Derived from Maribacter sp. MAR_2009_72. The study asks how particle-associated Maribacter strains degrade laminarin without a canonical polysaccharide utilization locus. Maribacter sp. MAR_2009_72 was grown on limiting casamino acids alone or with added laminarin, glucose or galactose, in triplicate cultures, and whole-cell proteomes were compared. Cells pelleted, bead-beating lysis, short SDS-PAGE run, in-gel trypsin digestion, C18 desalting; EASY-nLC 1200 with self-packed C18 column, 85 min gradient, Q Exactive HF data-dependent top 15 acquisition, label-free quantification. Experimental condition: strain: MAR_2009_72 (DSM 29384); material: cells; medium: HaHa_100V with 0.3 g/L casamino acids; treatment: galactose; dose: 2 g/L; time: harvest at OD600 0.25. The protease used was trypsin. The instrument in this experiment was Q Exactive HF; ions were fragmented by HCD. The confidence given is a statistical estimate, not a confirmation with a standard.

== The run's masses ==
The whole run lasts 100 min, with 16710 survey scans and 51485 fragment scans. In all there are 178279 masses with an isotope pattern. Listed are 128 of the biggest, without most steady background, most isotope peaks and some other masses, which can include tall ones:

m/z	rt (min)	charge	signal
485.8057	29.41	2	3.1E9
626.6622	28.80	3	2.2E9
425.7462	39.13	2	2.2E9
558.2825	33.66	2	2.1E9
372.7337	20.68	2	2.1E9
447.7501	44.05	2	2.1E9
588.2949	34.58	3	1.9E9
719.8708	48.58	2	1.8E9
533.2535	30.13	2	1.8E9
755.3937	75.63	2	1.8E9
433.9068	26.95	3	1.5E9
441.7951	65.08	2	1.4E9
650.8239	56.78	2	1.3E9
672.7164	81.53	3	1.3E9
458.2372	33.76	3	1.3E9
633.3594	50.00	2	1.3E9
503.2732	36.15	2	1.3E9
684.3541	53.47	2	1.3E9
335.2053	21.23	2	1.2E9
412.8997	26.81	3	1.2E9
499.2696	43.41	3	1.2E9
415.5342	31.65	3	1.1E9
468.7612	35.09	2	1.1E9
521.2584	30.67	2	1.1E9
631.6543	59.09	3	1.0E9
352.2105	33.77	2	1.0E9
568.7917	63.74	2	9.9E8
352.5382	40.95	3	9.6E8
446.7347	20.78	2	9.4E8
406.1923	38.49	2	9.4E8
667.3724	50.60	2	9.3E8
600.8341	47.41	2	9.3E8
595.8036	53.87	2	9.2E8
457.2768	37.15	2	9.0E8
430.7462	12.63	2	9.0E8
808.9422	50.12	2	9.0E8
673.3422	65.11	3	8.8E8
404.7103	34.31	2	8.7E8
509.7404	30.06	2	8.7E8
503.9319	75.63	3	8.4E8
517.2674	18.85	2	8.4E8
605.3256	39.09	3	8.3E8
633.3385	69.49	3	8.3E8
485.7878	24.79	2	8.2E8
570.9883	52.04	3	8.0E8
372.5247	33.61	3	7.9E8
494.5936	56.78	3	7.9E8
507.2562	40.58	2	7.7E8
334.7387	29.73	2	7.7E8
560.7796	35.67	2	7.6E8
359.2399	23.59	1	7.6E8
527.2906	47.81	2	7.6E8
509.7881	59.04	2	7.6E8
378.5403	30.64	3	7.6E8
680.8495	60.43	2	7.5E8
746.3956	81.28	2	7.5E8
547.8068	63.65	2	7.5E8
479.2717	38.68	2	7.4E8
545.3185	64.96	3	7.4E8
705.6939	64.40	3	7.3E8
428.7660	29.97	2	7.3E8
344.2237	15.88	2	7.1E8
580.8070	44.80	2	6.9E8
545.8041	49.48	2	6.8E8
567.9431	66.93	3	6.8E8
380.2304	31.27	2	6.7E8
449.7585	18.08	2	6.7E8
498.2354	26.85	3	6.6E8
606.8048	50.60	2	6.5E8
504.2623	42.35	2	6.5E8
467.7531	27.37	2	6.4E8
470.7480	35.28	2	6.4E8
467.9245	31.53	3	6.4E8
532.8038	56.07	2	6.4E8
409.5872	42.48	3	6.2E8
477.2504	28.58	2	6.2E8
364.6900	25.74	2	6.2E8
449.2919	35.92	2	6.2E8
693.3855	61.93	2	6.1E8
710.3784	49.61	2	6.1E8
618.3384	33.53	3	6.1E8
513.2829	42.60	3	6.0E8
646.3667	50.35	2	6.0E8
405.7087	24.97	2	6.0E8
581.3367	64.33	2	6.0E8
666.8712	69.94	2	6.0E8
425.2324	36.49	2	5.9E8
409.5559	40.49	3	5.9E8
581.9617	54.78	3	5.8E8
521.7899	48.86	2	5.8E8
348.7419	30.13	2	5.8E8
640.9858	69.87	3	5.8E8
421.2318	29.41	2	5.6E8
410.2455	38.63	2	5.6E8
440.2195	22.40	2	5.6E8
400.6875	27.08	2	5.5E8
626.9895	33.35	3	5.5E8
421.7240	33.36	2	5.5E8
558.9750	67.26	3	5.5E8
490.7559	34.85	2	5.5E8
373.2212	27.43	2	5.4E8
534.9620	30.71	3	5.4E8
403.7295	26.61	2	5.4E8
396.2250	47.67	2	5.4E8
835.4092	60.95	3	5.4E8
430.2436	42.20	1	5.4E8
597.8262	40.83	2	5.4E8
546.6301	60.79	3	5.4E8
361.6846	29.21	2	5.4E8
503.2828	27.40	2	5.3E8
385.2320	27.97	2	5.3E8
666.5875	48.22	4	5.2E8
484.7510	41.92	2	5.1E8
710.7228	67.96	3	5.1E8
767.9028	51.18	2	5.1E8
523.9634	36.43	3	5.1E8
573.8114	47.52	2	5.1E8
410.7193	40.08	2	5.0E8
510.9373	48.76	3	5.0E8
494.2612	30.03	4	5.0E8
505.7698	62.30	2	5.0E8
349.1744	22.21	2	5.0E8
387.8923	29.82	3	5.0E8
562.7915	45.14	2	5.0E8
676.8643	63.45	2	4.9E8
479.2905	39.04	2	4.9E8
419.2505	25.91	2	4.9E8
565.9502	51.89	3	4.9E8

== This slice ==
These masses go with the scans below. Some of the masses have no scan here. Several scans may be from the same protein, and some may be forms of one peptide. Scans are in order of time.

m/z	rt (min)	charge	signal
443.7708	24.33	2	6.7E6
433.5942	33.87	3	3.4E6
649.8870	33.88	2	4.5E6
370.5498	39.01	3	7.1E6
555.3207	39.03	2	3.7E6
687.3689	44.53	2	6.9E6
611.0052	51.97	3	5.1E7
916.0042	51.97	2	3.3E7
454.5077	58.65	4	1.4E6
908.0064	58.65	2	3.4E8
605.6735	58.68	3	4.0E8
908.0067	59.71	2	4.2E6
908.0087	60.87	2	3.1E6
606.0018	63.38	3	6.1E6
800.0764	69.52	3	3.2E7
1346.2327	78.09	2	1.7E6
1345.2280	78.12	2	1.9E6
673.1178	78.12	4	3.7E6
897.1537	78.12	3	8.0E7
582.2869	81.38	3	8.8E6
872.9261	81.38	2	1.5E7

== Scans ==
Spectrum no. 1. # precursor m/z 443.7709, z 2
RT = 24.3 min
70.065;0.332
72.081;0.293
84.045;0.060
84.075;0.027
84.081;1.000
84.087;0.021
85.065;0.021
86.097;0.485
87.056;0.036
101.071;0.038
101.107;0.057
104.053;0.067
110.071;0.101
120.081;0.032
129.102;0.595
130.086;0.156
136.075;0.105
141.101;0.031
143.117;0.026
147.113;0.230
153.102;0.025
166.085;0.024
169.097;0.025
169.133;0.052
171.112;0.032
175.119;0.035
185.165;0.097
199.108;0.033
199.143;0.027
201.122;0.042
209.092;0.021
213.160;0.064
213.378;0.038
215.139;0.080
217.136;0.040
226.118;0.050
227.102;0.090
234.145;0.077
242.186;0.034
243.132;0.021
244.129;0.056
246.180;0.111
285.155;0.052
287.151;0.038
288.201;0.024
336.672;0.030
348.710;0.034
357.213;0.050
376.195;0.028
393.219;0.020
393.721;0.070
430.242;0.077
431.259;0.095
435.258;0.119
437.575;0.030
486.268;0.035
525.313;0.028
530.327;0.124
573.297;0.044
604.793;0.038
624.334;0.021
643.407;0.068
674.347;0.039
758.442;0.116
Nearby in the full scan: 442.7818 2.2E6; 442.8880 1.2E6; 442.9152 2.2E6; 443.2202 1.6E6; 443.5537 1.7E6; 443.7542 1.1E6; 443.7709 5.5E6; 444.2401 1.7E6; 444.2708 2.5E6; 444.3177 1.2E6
Peak identities: 72.081 [imm. V], 84.045 [imm. Q-NH3], 84.081 [imm. K-NH3], 86.097 [imm. L/I], 101.071 [imm. Q], 101.107 [a1], 129.102 [y1-H2O], 130.086 [y1-NH3], 147.113 [y1], 226.118 [b2-H2O], 227.102 [b2-NH3], 244.129 [b2], 246.180 [y2], 285.155 [int. VGQ], 357.213 [b3], 431.259 [y4], 435.258 [parent-NH3(2+)], 530.327 [y5], 624.334 [b6-NH3], 643.407 [y6], 758.442 [y7]
Candidates:
#1 KDIVGQVK, probability 0.99

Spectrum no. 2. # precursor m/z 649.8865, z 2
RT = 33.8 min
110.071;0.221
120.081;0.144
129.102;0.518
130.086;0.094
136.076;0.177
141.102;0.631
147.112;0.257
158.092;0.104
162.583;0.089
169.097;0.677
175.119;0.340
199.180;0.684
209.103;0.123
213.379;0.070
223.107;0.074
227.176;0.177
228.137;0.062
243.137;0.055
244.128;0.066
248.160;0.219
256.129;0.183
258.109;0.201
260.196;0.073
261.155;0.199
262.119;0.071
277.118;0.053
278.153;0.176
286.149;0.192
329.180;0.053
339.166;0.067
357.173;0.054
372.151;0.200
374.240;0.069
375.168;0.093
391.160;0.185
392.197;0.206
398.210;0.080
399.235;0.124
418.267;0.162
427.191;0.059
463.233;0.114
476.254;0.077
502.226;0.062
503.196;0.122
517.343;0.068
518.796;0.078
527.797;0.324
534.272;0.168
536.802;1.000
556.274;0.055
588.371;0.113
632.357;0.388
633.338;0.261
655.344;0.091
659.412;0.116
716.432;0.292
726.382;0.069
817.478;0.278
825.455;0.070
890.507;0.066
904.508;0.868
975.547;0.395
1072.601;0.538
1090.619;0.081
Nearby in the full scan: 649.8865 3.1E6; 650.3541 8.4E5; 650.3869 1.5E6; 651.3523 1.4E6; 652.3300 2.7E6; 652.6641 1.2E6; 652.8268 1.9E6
Peak identities: 129.102 [y1-H2O], 130.086 [y1-NH3], 141.102 [int. PA-CO], 147.112 [y1], 169.097 [int. PA], 199.180 [a2], 227.176 [b2], 248.160 [y2], 256.129 [int. PAS], 418.267 [y4], 527.797 [y12-H2O(2+)], 536.802 [y12(2+)], 588.371 [y6], 659.412 [y7], 716.432 [y8], 817.478 [y9], 904.508 [y10], 975.547 [y11], 1072.601 [y12]
Candidates:
#1 IIPASTGAAVAVTK, probability 0.99
From: a variant or close relative of Glyceraldehyde-3-phosphate dehydrogenase (gap, A0ABU7IWD2, Maribacter cobaltidurans)

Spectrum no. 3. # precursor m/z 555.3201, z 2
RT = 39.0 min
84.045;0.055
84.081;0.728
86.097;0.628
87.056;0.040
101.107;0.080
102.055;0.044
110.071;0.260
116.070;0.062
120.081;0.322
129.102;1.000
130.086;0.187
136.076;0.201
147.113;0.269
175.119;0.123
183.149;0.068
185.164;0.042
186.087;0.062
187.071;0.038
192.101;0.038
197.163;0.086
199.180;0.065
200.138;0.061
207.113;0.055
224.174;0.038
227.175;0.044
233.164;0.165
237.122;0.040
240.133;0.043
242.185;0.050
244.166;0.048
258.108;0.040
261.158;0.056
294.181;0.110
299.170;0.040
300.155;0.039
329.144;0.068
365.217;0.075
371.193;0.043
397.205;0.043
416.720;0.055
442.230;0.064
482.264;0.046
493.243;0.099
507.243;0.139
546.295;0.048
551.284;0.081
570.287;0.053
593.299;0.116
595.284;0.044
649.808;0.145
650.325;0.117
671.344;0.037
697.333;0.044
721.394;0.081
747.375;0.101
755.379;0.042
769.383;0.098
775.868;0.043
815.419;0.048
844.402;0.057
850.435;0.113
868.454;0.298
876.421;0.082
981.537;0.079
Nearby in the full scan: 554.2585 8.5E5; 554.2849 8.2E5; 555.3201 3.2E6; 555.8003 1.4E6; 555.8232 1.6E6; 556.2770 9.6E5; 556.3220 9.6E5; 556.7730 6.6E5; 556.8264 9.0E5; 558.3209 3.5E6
Peak identities: 84.045 [imm. E-H2O], 84.081 [imm. K-NH3], 86.097 [imm. L/I], 101.107 [a1], 102.055 [imm. E], 120.081 [imm. F], 129.102 [y1-H2O], 130.086 [y1-NH3], 147.113 [y1], 224.174 [b2-H2O], 242.185 [b2], 294.181 [y2], 299.170 [int. VGAA], 482.264 [b9(2+)], 570.287 [y4], 769.383 [y7], 850.435 [y8-H2O], 868.454 [y8], 981.537 [y9]
Candidates:
#1 KIVGAAFEFK, probability 0.99

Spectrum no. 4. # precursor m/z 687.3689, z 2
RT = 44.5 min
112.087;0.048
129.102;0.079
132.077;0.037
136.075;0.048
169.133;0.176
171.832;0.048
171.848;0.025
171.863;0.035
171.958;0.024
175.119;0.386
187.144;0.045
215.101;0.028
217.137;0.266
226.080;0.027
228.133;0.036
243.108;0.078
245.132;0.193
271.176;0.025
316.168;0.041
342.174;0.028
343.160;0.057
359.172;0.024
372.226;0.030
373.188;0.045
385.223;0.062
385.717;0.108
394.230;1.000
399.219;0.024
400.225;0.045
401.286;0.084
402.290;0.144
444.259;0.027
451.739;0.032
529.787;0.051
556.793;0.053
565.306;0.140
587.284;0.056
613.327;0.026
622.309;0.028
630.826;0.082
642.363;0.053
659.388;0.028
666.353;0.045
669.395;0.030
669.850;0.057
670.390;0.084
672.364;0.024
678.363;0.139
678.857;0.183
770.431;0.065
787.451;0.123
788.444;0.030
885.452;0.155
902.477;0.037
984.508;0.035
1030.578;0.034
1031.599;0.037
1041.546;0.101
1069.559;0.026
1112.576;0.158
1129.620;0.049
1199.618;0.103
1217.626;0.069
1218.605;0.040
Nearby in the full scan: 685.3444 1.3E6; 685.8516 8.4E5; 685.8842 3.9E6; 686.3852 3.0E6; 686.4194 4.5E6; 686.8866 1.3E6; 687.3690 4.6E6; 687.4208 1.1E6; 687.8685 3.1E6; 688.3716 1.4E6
Peak identities: 112.087 [imm. R-NH3], 175.119 [y1], 215.101 [int. VD], 217.137 [a2], 228.133 [int. AGV], 245.132 [b2], 316.168 [b3], 343.160 [int. VDQ], 359.172 [int. MAGV], 373.188 [b4], 385.223 [y6-H2O(2+)], 385.717 [y6-NH3(2+)], 394.230 [y6(2+)], 451.739 [y7(2+)], 529.787 [y9(2+)], 556.793 [y10-NH3(2+)], 565.306 [y10(2+)], 587.284 [b6], 622.309 [y11-NH3(2+)], 630.826 [y11(2+)], 642.363 [y5-NH3], 659.388 [y5], 678.363 [parent-H2O(2+)], 678.857 [parent-NH3(2+)], 770.431 [y6-NH3], 787.451 [y6], 885.452 [y7-NH3], 902.477 [y7], 1041.546 [y9-NH3], 1112.576 [y10-NH3], 1199.618 [b11]
Candidates:
#1 LMAGVDQSQLRR, probability 0.99

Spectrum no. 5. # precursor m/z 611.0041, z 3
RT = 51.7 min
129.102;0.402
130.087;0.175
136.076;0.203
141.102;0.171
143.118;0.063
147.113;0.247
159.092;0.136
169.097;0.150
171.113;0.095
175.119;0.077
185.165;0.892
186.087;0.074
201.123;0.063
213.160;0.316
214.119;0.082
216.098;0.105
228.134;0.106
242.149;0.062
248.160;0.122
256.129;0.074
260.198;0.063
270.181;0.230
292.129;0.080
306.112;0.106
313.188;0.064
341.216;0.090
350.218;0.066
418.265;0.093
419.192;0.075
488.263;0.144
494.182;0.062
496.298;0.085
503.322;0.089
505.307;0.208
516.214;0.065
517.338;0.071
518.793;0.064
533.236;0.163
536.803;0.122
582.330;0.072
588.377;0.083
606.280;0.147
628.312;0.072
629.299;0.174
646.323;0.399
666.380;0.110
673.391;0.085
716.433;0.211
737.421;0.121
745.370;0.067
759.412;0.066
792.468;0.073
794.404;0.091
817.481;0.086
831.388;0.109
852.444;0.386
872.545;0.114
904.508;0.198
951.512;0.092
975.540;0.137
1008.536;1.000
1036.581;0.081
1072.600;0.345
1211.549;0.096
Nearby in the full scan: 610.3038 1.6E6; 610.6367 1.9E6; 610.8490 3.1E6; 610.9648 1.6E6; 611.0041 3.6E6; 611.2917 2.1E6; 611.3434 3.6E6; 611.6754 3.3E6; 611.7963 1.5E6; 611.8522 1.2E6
Relative to scan 2, the neutral mass is about 532.23 Da heavier. The peaks in common include that scan's y4, y6, y8, y9, y10, y11, y12 and y12(2+). Shifted by that mass: that scan's b2 to 759.412 (b7 here).
Peak identities: 129.102 [y1-H2O], 130.087 [y1-NH3], 147.113 [y1], 201.123 [y4-NH3(2+)], 242.149 [int. AAV], 248.160 [y2], 256.129 [int. PAS], 306.112 [b3], 313.188 [int. AAVA], 341.216 [int. LNI], 418.265 [y4], 419.192 [b4], 516.214 [b5-NH3], 517.338 [y5], 533.236 [b5], 536.803 [y12(2+)], 588.377 [y6], 628.312 [b6-H2O], 629.299 [b6-NH3], 646.323 [b6], 716.433 [y8], 759.412 [b7], 817.481 [y9], 904.508 [y10], 975.540 [y11], 1072.600 [y12]
Candidates:
#1 SAM(ox)LNIIPASTGAAVAVTK, probability 0.99
From: a variant or close relative of Glyceraldehyde-3-phosphate dehydrogenase (gap, A0ABU7IWD2, Maribacter cobaltidurans)
Likely also present: VIGVDAYGSVLK, charge 2, m/z 610.85; its peaks: 213.160 [b2], 260.198 [y2], 270.181 [b3], 503.322 [y5], 666.380 [y6], 737.421 [y7], 852.444 [y8], 951.512 [y9], 1008.536 [y10]

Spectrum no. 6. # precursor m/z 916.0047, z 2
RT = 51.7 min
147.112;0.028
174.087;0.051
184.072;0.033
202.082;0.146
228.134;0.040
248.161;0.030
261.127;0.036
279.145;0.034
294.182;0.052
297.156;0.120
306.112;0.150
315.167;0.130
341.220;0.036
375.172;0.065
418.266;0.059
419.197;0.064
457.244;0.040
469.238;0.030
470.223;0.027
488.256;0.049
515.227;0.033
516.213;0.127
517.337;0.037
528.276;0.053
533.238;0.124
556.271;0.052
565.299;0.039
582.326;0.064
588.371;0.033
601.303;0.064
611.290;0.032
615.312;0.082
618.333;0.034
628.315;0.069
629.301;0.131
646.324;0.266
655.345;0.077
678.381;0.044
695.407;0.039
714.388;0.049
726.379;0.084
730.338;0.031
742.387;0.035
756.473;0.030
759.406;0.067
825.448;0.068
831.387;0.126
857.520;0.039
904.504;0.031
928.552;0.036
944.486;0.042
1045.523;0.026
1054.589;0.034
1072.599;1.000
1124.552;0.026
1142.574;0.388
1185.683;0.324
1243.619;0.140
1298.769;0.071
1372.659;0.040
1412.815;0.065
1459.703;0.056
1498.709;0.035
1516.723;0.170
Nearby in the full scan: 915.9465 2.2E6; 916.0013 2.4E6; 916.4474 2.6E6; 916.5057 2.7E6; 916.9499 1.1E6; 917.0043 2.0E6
Same neutral mass as scan 5, in a different charge state and at about the same time. The peaks in common include that scan's b7, y1, y2, y4, y5, y6, y10 and y12.
Peak identities: 147.112 [y1], 228.134 [int. LN], 248.161 [y2], 261.127 [int. M(ox)L], 306.112 [b3], 341.220 [int. LNI], 375.172 [int. M(ox)LN], 418.266 [y4], 419.197 [b4], 469.238 [b5-CH4SO], 488.256 [int. M(ox)LNI], 515.227 [b5-H2O], 516.213 [b5-NH3], 517.337 [y5], 533.238 [b5], 582.326 [b6-CH4SO], 588.371 [y6], 628.315 [b6-H2O], 629.301 [b6-NH3], 646.324 [b6], 695.407 [b7-CH4SO], 742.387 [b7-NH3], 759.406 [b7], 904.504 [y10], 1054.589 [y12-H2O], 1072.599 [y12], 1185.683 [y13], 1298.769 [y14], 1412.815 [y15]
Candidates:
#1 SAM(ox)LNIIPASTGAAVAVTK, probability 0.99
From: a variant or close relative of Glyceraldehyde-3-phosphate dehydrogenase (gap, A0ABU7IWD2, Maribacter cobaltidurans)
Likely also present: NSIGSETPTITDSAYFK, charge 2, m/z 915.94; its peaks: 202.082 [b2], 294.182 [y2], 315.167 [b3], 457.244 [y3], 615.312 [y5], 730.338 [y6], 831.387 [y7], 1045.523 [y9], 1142.574 [y10], 1243.619 [y11], 1372.659 [y12], 1459.703 [y13], 1516.723 [y14]

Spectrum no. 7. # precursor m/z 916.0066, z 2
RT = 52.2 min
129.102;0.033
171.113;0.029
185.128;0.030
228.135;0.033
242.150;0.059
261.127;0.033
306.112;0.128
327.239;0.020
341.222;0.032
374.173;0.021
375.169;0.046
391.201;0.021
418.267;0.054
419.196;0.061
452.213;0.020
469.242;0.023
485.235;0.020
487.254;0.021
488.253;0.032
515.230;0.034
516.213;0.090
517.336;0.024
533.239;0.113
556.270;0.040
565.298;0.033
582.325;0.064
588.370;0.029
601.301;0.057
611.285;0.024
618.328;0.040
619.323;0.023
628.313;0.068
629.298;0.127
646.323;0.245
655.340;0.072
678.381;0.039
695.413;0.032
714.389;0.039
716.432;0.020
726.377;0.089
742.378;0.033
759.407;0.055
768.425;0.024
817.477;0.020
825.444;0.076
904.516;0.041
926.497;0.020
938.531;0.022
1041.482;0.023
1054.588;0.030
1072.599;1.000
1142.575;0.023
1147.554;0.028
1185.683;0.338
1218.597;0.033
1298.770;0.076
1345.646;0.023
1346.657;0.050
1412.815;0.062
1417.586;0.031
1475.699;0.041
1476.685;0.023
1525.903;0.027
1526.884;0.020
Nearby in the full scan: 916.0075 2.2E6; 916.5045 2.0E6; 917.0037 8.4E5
The same precursor as scan 6. Shared peaks include that scan's y4, y5, y6, y10, y12, y13, y14 and y15.
Peak identities: 129.102 [y1-H2O], 171.113 [int. AV], 228.135 [int. LN], 242.150 [int. AAV], 261.127 [int. M(ox)L], 306.112 [b3], 375.169 [int. M(ox)LN], 391.201 [a4], 418.267 [y4], 419.196 [b4], 469.242 [b5-CH4SO], 485.235 [int. PASTGA], 488.253 [int. M(ox)LNI], 515.230 [b5-H2O], 516.213 [b5-NH3], 517.336 [y5], 533.239 [b5], 582.325 [b6-CH4SO], 588.370 [y6], 618.328 [a6], 628.313 [b6-H2O], 629.298 [b6-NH3], 646.323 [b6], 695.413 [b7-CH4SO], 716.432 [y8], 742.378 [b7-NH3], 759.407 [b7], 817.477 [y9], 904.516 [y10], 1054.588 [y12-H2O], 1072.599 [y12], 1185.683 [y13], 1298.770 [y14], 1412.815 [y15], 1525.903 [y16]
Candidates:
#1 SAM(ox)LNIIPASTGAAVAVTK, probability 0.99
From: a variant or close relative of Glyceraldehyde-3-phosphate dehydrogenase (gap, A0ABU7IWD2, Maribacter cobaltidurans)

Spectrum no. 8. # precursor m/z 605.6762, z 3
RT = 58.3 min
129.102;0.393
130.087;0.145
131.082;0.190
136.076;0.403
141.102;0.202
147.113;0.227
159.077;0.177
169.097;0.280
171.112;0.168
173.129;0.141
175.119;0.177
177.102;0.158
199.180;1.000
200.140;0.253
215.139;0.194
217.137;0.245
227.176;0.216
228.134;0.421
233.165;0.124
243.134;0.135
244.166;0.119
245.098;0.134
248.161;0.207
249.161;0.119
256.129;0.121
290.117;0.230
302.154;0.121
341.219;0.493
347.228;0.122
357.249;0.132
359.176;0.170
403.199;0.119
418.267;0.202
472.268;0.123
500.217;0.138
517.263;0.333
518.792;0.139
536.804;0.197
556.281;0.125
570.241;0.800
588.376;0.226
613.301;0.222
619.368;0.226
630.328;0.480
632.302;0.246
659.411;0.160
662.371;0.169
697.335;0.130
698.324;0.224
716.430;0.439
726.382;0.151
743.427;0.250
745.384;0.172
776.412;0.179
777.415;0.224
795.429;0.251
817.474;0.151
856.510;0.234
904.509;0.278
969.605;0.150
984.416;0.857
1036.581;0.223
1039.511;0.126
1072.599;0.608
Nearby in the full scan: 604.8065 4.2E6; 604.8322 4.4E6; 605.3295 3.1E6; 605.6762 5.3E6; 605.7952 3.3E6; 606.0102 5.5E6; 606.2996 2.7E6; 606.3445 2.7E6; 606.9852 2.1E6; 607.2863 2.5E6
Compared with scan 5, the neutral mass is about 15.98 Da lighter. Recurring here: scan 5's y2, y4, y6, y8, y9, y10, y12 and y12(2+). Shifted by that mass: that scan's b4 to 403.199, b6 to 630.328.
Peak identities: 129.102 [y1-H2O], 130.087 [y1-NH3], 131.082 [a2], 147.113 [y1], 159.077 [b2], 248.161 [y2], 256.129 [int. PAS], 290.117 [b3], 341.219 [int. LNI], 347.228 [y3], 359.176 [int. MLN], 403.199 [b4], 418.267 [y4], 500.217 [b5-NH3], 536.804 [y12(2+)], 588.376 [y6], 613.301 [b6-NH3], 630.328 [b6], 659.411 [y7], 716.430 [y8], 726.382 [b7-NH3], 817.474 [y9], 904.509 [y10], 1072.599 [y12]
Candidates:
#1 SAMLNIIPASTGAAVAVTK, probability 0.99
From: a variant or close relative of Glyceraldehyde-3-phosphate dehydrogenase (gap, A0ABU7IWD2, Maribacter cobaltidurans)

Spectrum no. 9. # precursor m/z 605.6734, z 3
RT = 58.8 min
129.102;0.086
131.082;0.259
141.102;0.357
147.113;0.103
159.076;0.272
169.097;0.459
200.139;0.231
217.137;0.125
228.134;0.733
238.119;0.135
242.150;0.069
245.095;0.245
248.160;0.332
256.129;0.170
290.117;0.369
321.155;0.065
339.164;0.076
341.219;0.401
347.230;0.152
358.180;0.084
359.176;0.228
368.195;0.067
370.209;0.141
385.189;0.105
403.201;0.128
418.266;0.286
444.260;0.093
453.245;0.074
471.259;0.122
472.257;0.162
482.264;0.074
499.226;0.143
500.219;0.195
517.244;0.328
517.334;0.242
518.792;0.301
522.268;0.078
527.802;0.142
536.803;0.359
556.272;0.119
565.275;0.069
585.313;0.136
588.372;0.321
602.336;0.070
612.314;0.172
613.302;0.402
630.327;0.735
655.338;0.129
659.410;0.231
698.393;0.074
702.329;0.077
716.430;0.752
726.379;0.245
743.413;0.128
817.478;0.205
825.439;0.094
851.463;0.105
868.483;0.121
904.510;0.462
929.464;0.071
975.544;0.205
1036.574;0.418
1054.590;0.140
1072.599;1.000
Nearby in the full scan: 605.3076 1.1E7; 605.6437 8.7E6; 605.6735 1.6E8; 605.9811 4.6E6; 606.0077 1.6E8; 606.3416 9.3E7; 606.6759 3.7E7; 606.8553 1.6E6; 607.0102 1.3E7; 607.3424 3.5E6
The same precursor as scan 8. Shared peaks include that scan's y4, y6, y7, y8, y9, y10, y12 and y12(2+).
Peak identities: 129.102 [y1-H2O], 131.082 [a2], 141.102 [int. PA-CO], 147.113 [y1], 159.076 [b2], 169.097 [int. PA], 200.139 [int. LN-CO], 228.134 [int. LN], 238.119 [int. PAS-H2O], 242.150 [int. AAV], 248.160 [y2], 256.129 [int. PAS], 290.117 [b3], 341.219 [int. LNI], 347.230 [y3], 359.176 [int. MLN], 385.189 [b4-H2O], 403.201 [b4], 418.266 [y4], 472.257 [int. MLNI], 500.219 [b5-NH3], 517.244 [b5], 517.334 [y5], 527.802 [y12-H2O(2+)], 536.803 [y12(2+)], 588.372 [y6], 602.336 [a6], 612.314 [b6-H2O], 613.302 [b6-NH3], 630.327 [b6], 659.410 [y7], 698.393 [y15-NH3(2+)], 716.430 [y8], 726.379 [b7-NH3], 743.413 [b7], 817.478 [y9], 904.510 [y10], 975.544 [y11], 1054.590 [y12-H2O], 1072.599 [y12]
Candidates:
#1 SAMLNIIPASTGAAVAVTK, probability 0.99
From: a variant or close relative of Glyceraldehyde-3-phosphate dehydrogenase (gap, A0ABU7IWD2, Maribacter cobaltidurans)

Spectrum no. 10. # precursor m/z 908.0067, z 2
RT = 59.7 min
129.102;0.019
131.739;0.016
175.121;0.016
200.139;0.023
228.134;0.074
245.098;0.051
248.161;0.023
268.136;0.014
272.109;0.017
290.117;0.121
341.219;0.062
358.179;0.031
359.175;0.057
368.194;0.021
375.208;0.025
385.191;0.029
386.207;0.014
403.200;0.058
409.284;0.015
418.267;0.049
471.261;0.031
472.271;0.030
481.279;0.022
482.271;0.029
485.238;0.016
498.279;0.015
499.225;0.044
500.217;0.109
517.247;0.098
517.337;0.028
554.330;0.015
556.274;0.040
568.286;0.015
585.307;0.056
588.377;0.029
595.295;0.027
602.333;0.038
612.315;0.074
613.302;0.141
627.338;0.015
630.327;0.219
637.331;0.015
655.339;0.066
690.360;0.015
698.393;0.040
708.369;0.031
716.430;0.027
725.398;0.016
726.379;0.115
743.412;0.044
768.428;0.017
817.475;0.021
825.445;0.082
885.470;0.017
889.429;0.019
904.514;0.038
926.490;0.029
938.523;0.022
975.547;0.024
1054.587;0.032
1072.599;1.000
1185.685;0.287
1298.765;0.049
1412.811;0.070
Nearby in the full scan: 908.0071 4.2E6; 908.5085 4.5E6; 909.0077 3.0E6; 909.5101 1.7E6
The same neutral mass as scan 9, in a different charge state. The peaks in common include scan 9's y4, y5, y6, y8, y9, y10, y11 and y12.
Peak identities: 129.102 [y1-H2O], 200.139 [int. LN-CO], 228.134 [int. LN], 248.161 [y2], 272.109 [b3-H2O], 290.117 [b3], 341.219 [int. LNI], 359.175 [int. MLN], 375.208 [a4], 385.191 [b4-H2O], 403.200 [b4], 418.267 [y4], 485.238 [int. PASTGA], 500.217 [b5-NH3], 517.247 [b5], 517.337 [y5], 588.377 [y6], 602.333 [a6], 612.315 [b6-H2O], 613.302 [b6-NH3], 630.327 [b6], 698.393 [y15-NH3(2+)], 716.430 [y8], 725.398 [b7-H2O], 726.379 [b7-NH3], 743.412 [b7], 817.475 [y9], 904.514 [y10], 975.547 [y11], 1054.587 [y12-H2O], 1072.599 [y12], 1185.685 [y13], 1298.765 [y14], 1412.811 [y15]
Candidates:
#1 SAMLNIIPASTGAAVAVTK, probability 0.99
From: a variant or close relative of Glyceraldehyde-3-phosphate dehydrogenase (gap, A0ABU7IWD2, Maribacter cobaltidurans)

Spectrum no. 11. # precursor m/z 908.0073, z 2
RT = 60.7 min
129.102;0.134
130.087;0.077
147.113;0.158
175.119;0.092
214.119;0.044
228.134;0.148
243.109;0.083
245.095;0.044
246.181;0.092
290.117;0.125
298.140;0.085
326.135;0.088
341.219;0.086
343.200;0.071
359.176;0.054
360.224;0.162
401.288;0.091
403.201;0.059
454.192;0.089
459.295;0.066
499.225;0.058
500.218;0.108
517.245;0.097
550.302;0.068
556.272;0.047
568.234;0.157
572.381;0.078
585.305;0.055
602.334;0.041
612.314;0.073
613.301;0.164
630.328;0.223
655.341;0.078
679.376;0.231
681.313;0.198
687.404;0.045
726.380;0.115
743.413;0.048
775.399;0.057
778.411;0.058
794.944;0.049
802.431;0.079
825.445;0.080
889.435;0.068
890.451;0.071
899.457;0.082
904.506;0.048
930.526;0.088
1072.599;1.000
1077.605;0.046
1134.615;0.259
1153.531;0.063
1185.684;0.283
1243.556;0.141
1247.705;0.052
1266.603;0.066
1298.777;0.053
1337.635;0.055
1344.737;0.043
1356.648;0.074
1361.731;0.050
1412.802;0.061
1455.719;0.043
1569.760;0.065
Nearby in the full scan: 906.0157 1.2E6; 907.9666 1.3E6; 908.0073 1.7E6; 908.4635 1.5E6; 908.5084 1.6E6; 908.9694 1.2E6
The same precursor as scan 10. Recurring here: scan 10's b5, b6, b7, y10, y12, y13, y14 and y15.
Peak identities: 129.102 [y1-H2O], 130.087 [y1-NH3], 147.113 [y1], 228.134 [int. LN], 290.117 [b3], 341.219 [int. LNI], 359.176 [int. MLN], 403.201 [b4], 500.218 [b5-NH3], 517.245 [b5], 602.334 [a6], 612.314 [b6-H2O], 613.301 [b6-NH3], 630.328 [b6], 726.380 [b7-NH3], 743.413 [b7], 904.506 [y10], 1072.599 [y12], 1185.684 [y13], 1298.777 [y14], 1412.802 [y15]
Candidates:
#1 SAMLNIIPASTGAAVAVTK, probability 0.90
From: a variant or close relative of Glyceraldehyde-3-phosphate dehydrogenase (gap, A0ABU7IWD2, Maribacter cobaltidurans)

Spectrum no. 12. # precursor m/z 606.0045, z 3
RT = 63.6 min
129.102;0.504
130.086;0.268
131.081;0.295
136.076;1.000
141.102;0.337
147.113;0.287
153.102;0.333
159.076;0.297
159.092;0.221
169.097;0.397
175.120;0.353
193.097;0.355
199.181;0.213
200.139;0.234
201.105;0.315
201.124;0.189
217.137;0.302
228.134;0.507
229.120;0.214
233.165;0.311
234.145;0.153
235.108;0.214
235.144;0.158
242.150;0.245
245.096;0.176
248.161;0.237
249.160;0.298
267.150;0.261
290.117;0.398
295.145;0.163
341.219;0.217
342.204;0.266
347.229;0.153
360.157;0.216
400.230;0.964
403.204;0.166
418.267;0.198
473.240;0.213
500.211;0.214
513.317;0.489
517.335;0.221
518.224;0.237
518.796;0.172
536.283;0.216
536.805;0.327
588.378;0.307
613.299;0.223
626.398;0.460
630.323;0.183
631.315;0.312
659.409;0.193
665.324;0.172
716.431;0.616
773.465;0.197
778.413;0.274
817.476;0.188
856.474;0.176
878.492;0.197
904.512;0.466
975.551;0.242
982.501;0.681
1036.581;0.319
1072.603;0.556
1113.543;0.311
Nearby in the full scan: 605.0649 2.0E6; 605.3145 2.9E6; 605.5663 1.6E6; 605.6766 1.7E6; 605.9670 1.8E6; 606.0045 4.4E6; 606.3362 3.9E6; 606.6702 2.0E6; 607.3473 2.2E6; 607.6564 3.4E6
Against scan 8, this peptide measures about 0.98 Da heavier. The peaks in common include that scan's y4, y6, y7, y8, y9, y10, y12 and y12(2+). Moved by the same mass: scan 8's b6 to 631.315.
Peak identities: 129.102 [y1-H2O], 130.086 [y1-NH3], 131.081 [a2], 141.102 [int. PA-CO], 147.113 [y1], 159.076 [b2], 169.097 [int. PA], 201.124 [y4-NH3(2+)], 229.120 [int. LN(deam)], 242.150 [int. AAV], 248.161 [y2], 290.117 [b3], 341.219 [int. AVAV], 342.204 [int. LN(deam)I], 347.229 [y3], 360.157 [int. MLN(deam)], 403.204 [b4], 418.267 [y4], 473.240 [int. MLN(deam)I], 517.335 [y5], 518.224 [b5], 536.805 [y12(2+)], 588.378 [y6], 613.299 [b6-H2O], 631.315 [b6], 659.409 [y7], 716.431 [y8], 817.476 [y9], 856.474 [y18-NH3(2+)], 904.512 [y10], 975.551 [y11], 982.501 [b10-NH3], 1072.603 [y12]
Candidates:
#1 SAMLN(deam)IIPASTGAAVAVTK, probability 0.85
#2 SAMLNIIPASTGAAVAVTK via the M+1 peak, probability 0.15
From: a variant or close relative of Glyceraldehyde-3-phosphate dehydrogenase (gap, A0ABU7IWD2, Maribacter cobaltidurans)

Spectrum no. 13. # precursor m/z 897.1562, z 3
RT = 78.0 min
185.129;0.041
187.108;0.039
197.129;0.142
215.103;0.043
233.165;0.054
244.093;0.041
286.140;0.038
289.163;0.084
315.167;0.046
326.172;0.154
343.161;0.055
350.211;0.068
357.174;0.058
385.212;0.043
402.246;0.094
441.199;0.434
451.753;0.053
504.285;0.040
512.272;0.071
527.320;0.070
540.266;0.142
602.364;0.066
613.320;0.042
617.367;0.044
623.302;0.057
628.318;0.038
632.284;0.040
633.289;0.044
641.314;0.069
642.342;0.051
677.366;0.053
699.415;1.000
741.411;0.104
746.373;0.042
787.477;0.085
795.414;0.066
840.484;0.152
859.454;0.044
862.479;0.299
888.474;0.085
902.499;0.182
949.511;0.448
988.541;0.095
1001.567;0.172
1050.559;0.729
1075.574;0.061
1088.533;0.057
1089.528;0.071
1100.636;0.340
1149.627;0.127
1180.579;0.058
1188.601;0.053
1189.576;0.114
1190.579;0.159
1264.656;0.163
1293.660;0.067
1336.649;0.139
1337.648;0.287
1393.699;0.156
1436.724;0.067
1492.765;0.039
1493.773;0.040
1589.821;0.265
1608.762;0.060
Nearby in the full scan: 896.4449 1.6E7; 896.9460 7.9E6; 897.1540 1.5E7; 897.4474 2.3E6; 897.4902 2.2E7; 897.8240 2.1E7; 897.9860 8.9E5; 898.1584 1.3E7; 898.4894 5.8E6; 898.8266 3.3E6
Peak identities: 187.108 [int. DV-CO], 197.129 [int. VP], 215.103 [int. DV], 233.165 [a2], 286.140 [int. DLG], 289.163 [y3], 326.172 [int. PVE], 350.211 [y7(2+)], 385.212 [int. GIDV], 402.246 [y4], 441.199 [int. PVED], 451.753 [b8(2+)], 504.285 [b4], 540.266 [int. PVEDV], 602.364 [y6], 617.367 [b5], 641.314 [int. PVEDVT], 699.415 [y7], 787.477 [b7], 795.414 [y15(2+)], 862.479 [y8], 902.499 [b8], 949.511 [y9], 1001.567 [b9], 1050.559 [y10], 1100.636 [b10], 1149.627 [y11], 1264.656 [y12], 1393.699 [y13], 1492.765 [y14], 1493.773 [y14 13C], 1589.821 [y15]
Candidates:
#1 FIKDLGIDVVPVEDVTSYPSILGGR, probability 0.99

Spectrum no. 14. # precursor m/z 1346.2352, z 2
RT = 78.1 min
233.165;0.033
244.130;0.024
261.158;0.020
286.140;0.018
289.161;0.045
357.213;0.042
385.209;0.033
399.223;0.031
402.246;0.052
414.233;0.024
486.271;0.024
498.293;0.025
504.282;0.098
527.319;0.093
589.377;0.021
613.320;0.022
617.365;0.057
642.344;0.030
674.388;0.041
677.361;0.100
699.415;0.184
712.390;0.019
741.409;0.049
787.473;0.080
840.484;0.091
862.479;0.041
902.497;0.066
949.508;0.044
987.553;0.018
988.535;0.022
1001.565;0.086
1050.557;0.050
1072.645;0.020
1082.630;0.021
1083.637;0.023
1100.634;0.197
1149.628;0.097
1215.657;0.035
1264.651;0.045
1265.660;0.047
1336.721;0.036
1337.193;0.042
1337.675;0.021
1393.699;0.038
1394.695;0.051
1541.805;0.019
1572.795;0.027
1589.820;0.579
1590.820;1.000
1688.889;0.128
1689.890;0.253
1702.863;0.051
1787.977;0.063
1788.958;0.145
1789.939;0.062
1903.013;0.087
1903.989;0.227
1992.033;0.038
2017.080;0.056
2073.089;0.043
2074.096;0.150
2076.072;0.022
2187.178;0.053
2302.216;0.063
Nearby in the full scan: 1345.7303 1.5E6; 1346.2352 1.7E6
Peak identities: 233.165 [a2], 244.130 [int. KD], 261.158 [b2], 286.140 [int. DLG], 289.161 [y3], 357.213 [int. IKD], 385.209 [int. GIDV], 399.223 [int. DLGI], 402.246 [y4], 414.233 [int. KDLG], 486.271 [b4-H2O], 504.282 [b4], 617.365 [b5], 674.388 [b6], 699.415 [y7], 787.473 [b7], 862.479 [y8], 902.497 [b8], 949.508 [y9], 1001.565 [b9], 1050.557 [y10], 1072.645 [a10], 1082.630 [b10-H2O], 1083.637 [b10-H2O 13C], 1100.634 [b10], 1149.628 [y11], 1264.651 [y12], 1265.660 [y12 13C], 1336.721 [parent-NH3(2+)], 1393.699 [y13], 1394.695 [y13 13C], 1572.795 [y15-NH3], 1589.820 [y15], 1590.820 [y15 13C], 1688.889 [y16], 1689.890 [y16 13C], 2073.089 [y20], 2074.096 [y20 13C]
Candidates:
#1 FIKDLGIDVVPVEDVTSYPSILGGR via the M+2 peak, probability 0.99

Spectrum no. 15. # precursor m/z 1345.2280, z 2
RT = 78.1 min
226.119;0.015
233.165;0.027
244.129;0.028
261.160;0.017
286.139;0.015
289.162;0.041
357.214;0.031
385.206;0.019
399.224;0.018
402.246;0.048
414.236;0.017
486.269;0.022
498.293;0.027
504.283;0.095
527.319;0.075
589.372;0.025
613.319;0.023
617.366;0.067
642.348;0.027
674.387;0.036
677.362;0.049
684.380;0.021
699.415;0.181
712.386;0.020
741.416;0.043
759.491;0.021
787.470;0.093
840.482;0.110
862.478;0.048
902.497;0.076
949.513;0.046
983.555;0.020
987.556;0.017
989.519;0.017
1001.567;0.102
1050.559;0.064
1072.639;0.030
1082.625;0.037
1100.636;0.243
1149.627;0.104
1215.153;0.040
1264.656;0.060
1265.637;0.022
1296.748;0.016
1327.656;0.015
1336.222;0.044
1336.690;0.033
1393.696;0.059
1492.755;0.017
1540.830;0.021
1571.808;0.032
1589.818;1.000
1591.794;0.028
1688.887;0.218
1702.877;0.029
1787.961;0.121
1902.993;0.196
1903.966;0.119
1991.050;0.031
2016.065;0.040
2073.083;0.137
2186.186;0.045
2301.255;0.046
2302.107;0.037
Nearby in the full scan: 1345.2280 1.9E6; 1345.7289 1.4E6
The same neutral mass as scan 13, at another charge and at about the same time. The peaks in common include that scan's y8, y9, y10, y11, y12, y13, y14 and y15.
Peak identities: 233.165 [a2], 244.129 [int. KD], 261.160 [b2], 286.139 [int. DLG], 289.162 [y3], 357.214 [int. IKD], 385.206 [int. GIDV], 399.224 [int. DLGI], 402.246 [y4], 414.236 [int. KDLG], 486.269 [b4-H2O], 504.283 [b4], 589.372 [a5], 617.366 [b5], 674.387 [b6], 699.415 [y7], 787.470 [b7], 862.478 [y8], 902.497 [b8], 949.513 [y9], 983.555 [b9-H2O], 1001.567 [b9], 1050.559 [y10], 1072.639 [a10], 1082.625 [b10-H2O], 1100.636 [b10], 1149.627 [y11], 1215.153 [y23(2+)], 1264.656 [y12], 1296.748 [b12], 1336.222 [parent-H2O(2+)], 1393.696 [y13], 1492.755 [y14], 1540.830 [b14], 1571.808 [y15-H2O], 1589.818 [y15], 1688.887 [y16], 1787.961 [y17], 1902.993 [y18], 1991.050 [b18], 2016.065 [y19], 2073.083 [y20], 2186.186 [y21]
Candidates:
#1 FIKDLGIDVVPVEDVTSYPSILGGR, probability 0.99

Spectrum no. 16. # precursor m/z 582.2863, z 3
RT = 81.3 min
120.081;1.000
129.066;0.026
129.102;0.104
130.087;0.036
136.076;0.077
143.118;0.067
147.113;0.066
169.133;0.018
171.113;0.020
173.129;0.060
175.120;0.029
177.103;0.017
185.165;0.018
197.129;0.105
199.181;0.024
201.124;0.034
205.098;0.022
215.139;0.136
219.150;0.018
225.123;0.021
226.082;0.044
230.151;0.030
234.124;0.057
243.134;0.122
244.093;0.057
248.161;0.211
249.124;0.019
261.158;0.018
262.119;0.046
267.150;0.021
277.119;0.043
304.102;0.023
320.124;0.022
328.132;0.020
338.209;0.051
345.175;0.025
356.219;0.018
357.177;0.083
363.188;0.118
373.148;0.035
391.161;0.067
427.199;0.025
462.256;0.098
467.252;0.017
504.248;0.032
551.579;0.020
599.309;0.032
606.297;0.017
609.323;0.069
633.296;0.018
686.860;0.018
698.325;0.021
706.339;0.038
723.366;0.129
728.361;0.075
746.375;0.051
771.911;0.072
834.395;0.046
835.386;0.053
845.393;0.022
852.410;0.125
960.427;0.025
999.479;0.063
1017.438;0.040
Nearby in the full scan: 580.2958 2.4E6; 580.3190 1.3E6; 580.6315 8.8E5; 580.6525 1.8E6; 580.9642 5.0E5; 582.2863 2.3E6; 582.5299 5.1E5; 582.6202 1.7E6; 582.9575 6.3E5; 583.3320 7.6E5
Peak identities: 120.081 [imm. F], 129.102 [y1-H2O], 130.087 [y1-NH3], 147.113 [y1], 215.139 [a2], 225.123 [b2-H2O], 226.082 [int. EN-H2O], 230.151 [y2-H2O], 234.124 [int. NF-CO], 243.134 [b2], 244.093 [int. EN], 248.161 [y2], 249.124 [int. FE-CO], 262.119 [int. NF], 277.119 [int. FE], 338.209 [b3-H2O], 345.175 [y3-H2O], 356.219 [b3], 357.177 [int. LEN], 363.188 [y3], 373.148 [int. ENF-H2O], 391.161 [int. ENF], 462.256 [y4], 467.252 [b4-H2O], 504.248 [int. LENF], 599.309 [b5], 609.323 [y5], 706.339 [y6-NH3], 723.366 [y6], 728.361 [b6-H2O], 746.375 [b6], 834.395 [y7-H2O], 835.386 [y7-NH3], 852.410 [y7], 999.479 [y8]
Candidates:
#1 EILENFFENFVDTK, probability 0.99

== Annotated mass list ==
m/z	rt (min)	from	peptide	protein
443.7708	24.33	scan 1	KDIVGQVK	-
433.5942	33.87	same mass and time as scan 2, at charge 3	IIPASTGAAVAVTK	a variant or close relative of gap
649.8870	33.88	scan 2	IIPASTGAAVAVTK	a variant or close relative of gap
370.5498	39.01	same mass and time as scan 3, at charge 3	KIVGAAFEFK	-
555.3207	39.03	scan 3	KIVGAAFEFK	-
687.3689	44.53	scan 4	LMAGVDQSQLRR	-
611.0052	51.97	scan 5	SAM(ox)LNIIPASTGAAVAVTK	a variant or close relative of gap
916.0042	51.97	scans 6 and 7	SAM(ox)LNIIPASTGAAVAVTK	a variant or close relative of gap
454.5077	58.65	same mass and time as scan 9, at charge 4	SAMLNIIPASTGAAVAVTK	a variant or close relative of gap
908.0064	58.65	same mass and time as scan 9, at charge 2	SAMLNIIPASTGAAVAVTK	a variant or close relative of gap
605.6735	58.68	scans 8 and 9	SAMLNIIPASTGAAVAVTK	a variant or close relative of gap
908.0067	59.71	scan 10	SAMLNIIPASTGAAVAVTK	a variant or close relative of gap
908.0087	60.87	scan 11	SAMLNIIPASTGAAVAVTK	a variant or close relative of gap
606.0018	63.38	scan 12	SAMLN(deam)IIPASTGAAVAVTK	a variant or close relative of gap
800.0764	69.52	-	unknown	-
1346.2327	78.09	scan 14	FIKDLGIDVVPVEDVTSYPSILGGR via the M+2 peak	-
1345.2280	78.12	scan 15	FIKDLGIDVVPVEDVTSYPSILGGR	-
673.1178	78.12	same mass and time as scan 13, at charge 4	FIKDLGIDVVPVEDVTSYPSILGGR	-
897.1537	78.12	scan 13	FIKDLGIDVVPVEDVTSYPSILGGR	-
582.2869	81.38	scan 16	EILENFFENFVDTK	-
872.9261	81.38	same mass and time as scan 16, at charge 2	EILENFFENFVDTK	-

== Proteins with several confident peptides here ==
- Scans 2, 5, 6, 7, 8, 9, 10, 11 and 12: 2 peptides of Glyceraldehyde-3-phosphate dehydrogenase (gap, A0ABU7IWD2, Maribacter cobaltidurans) or of its close relatives.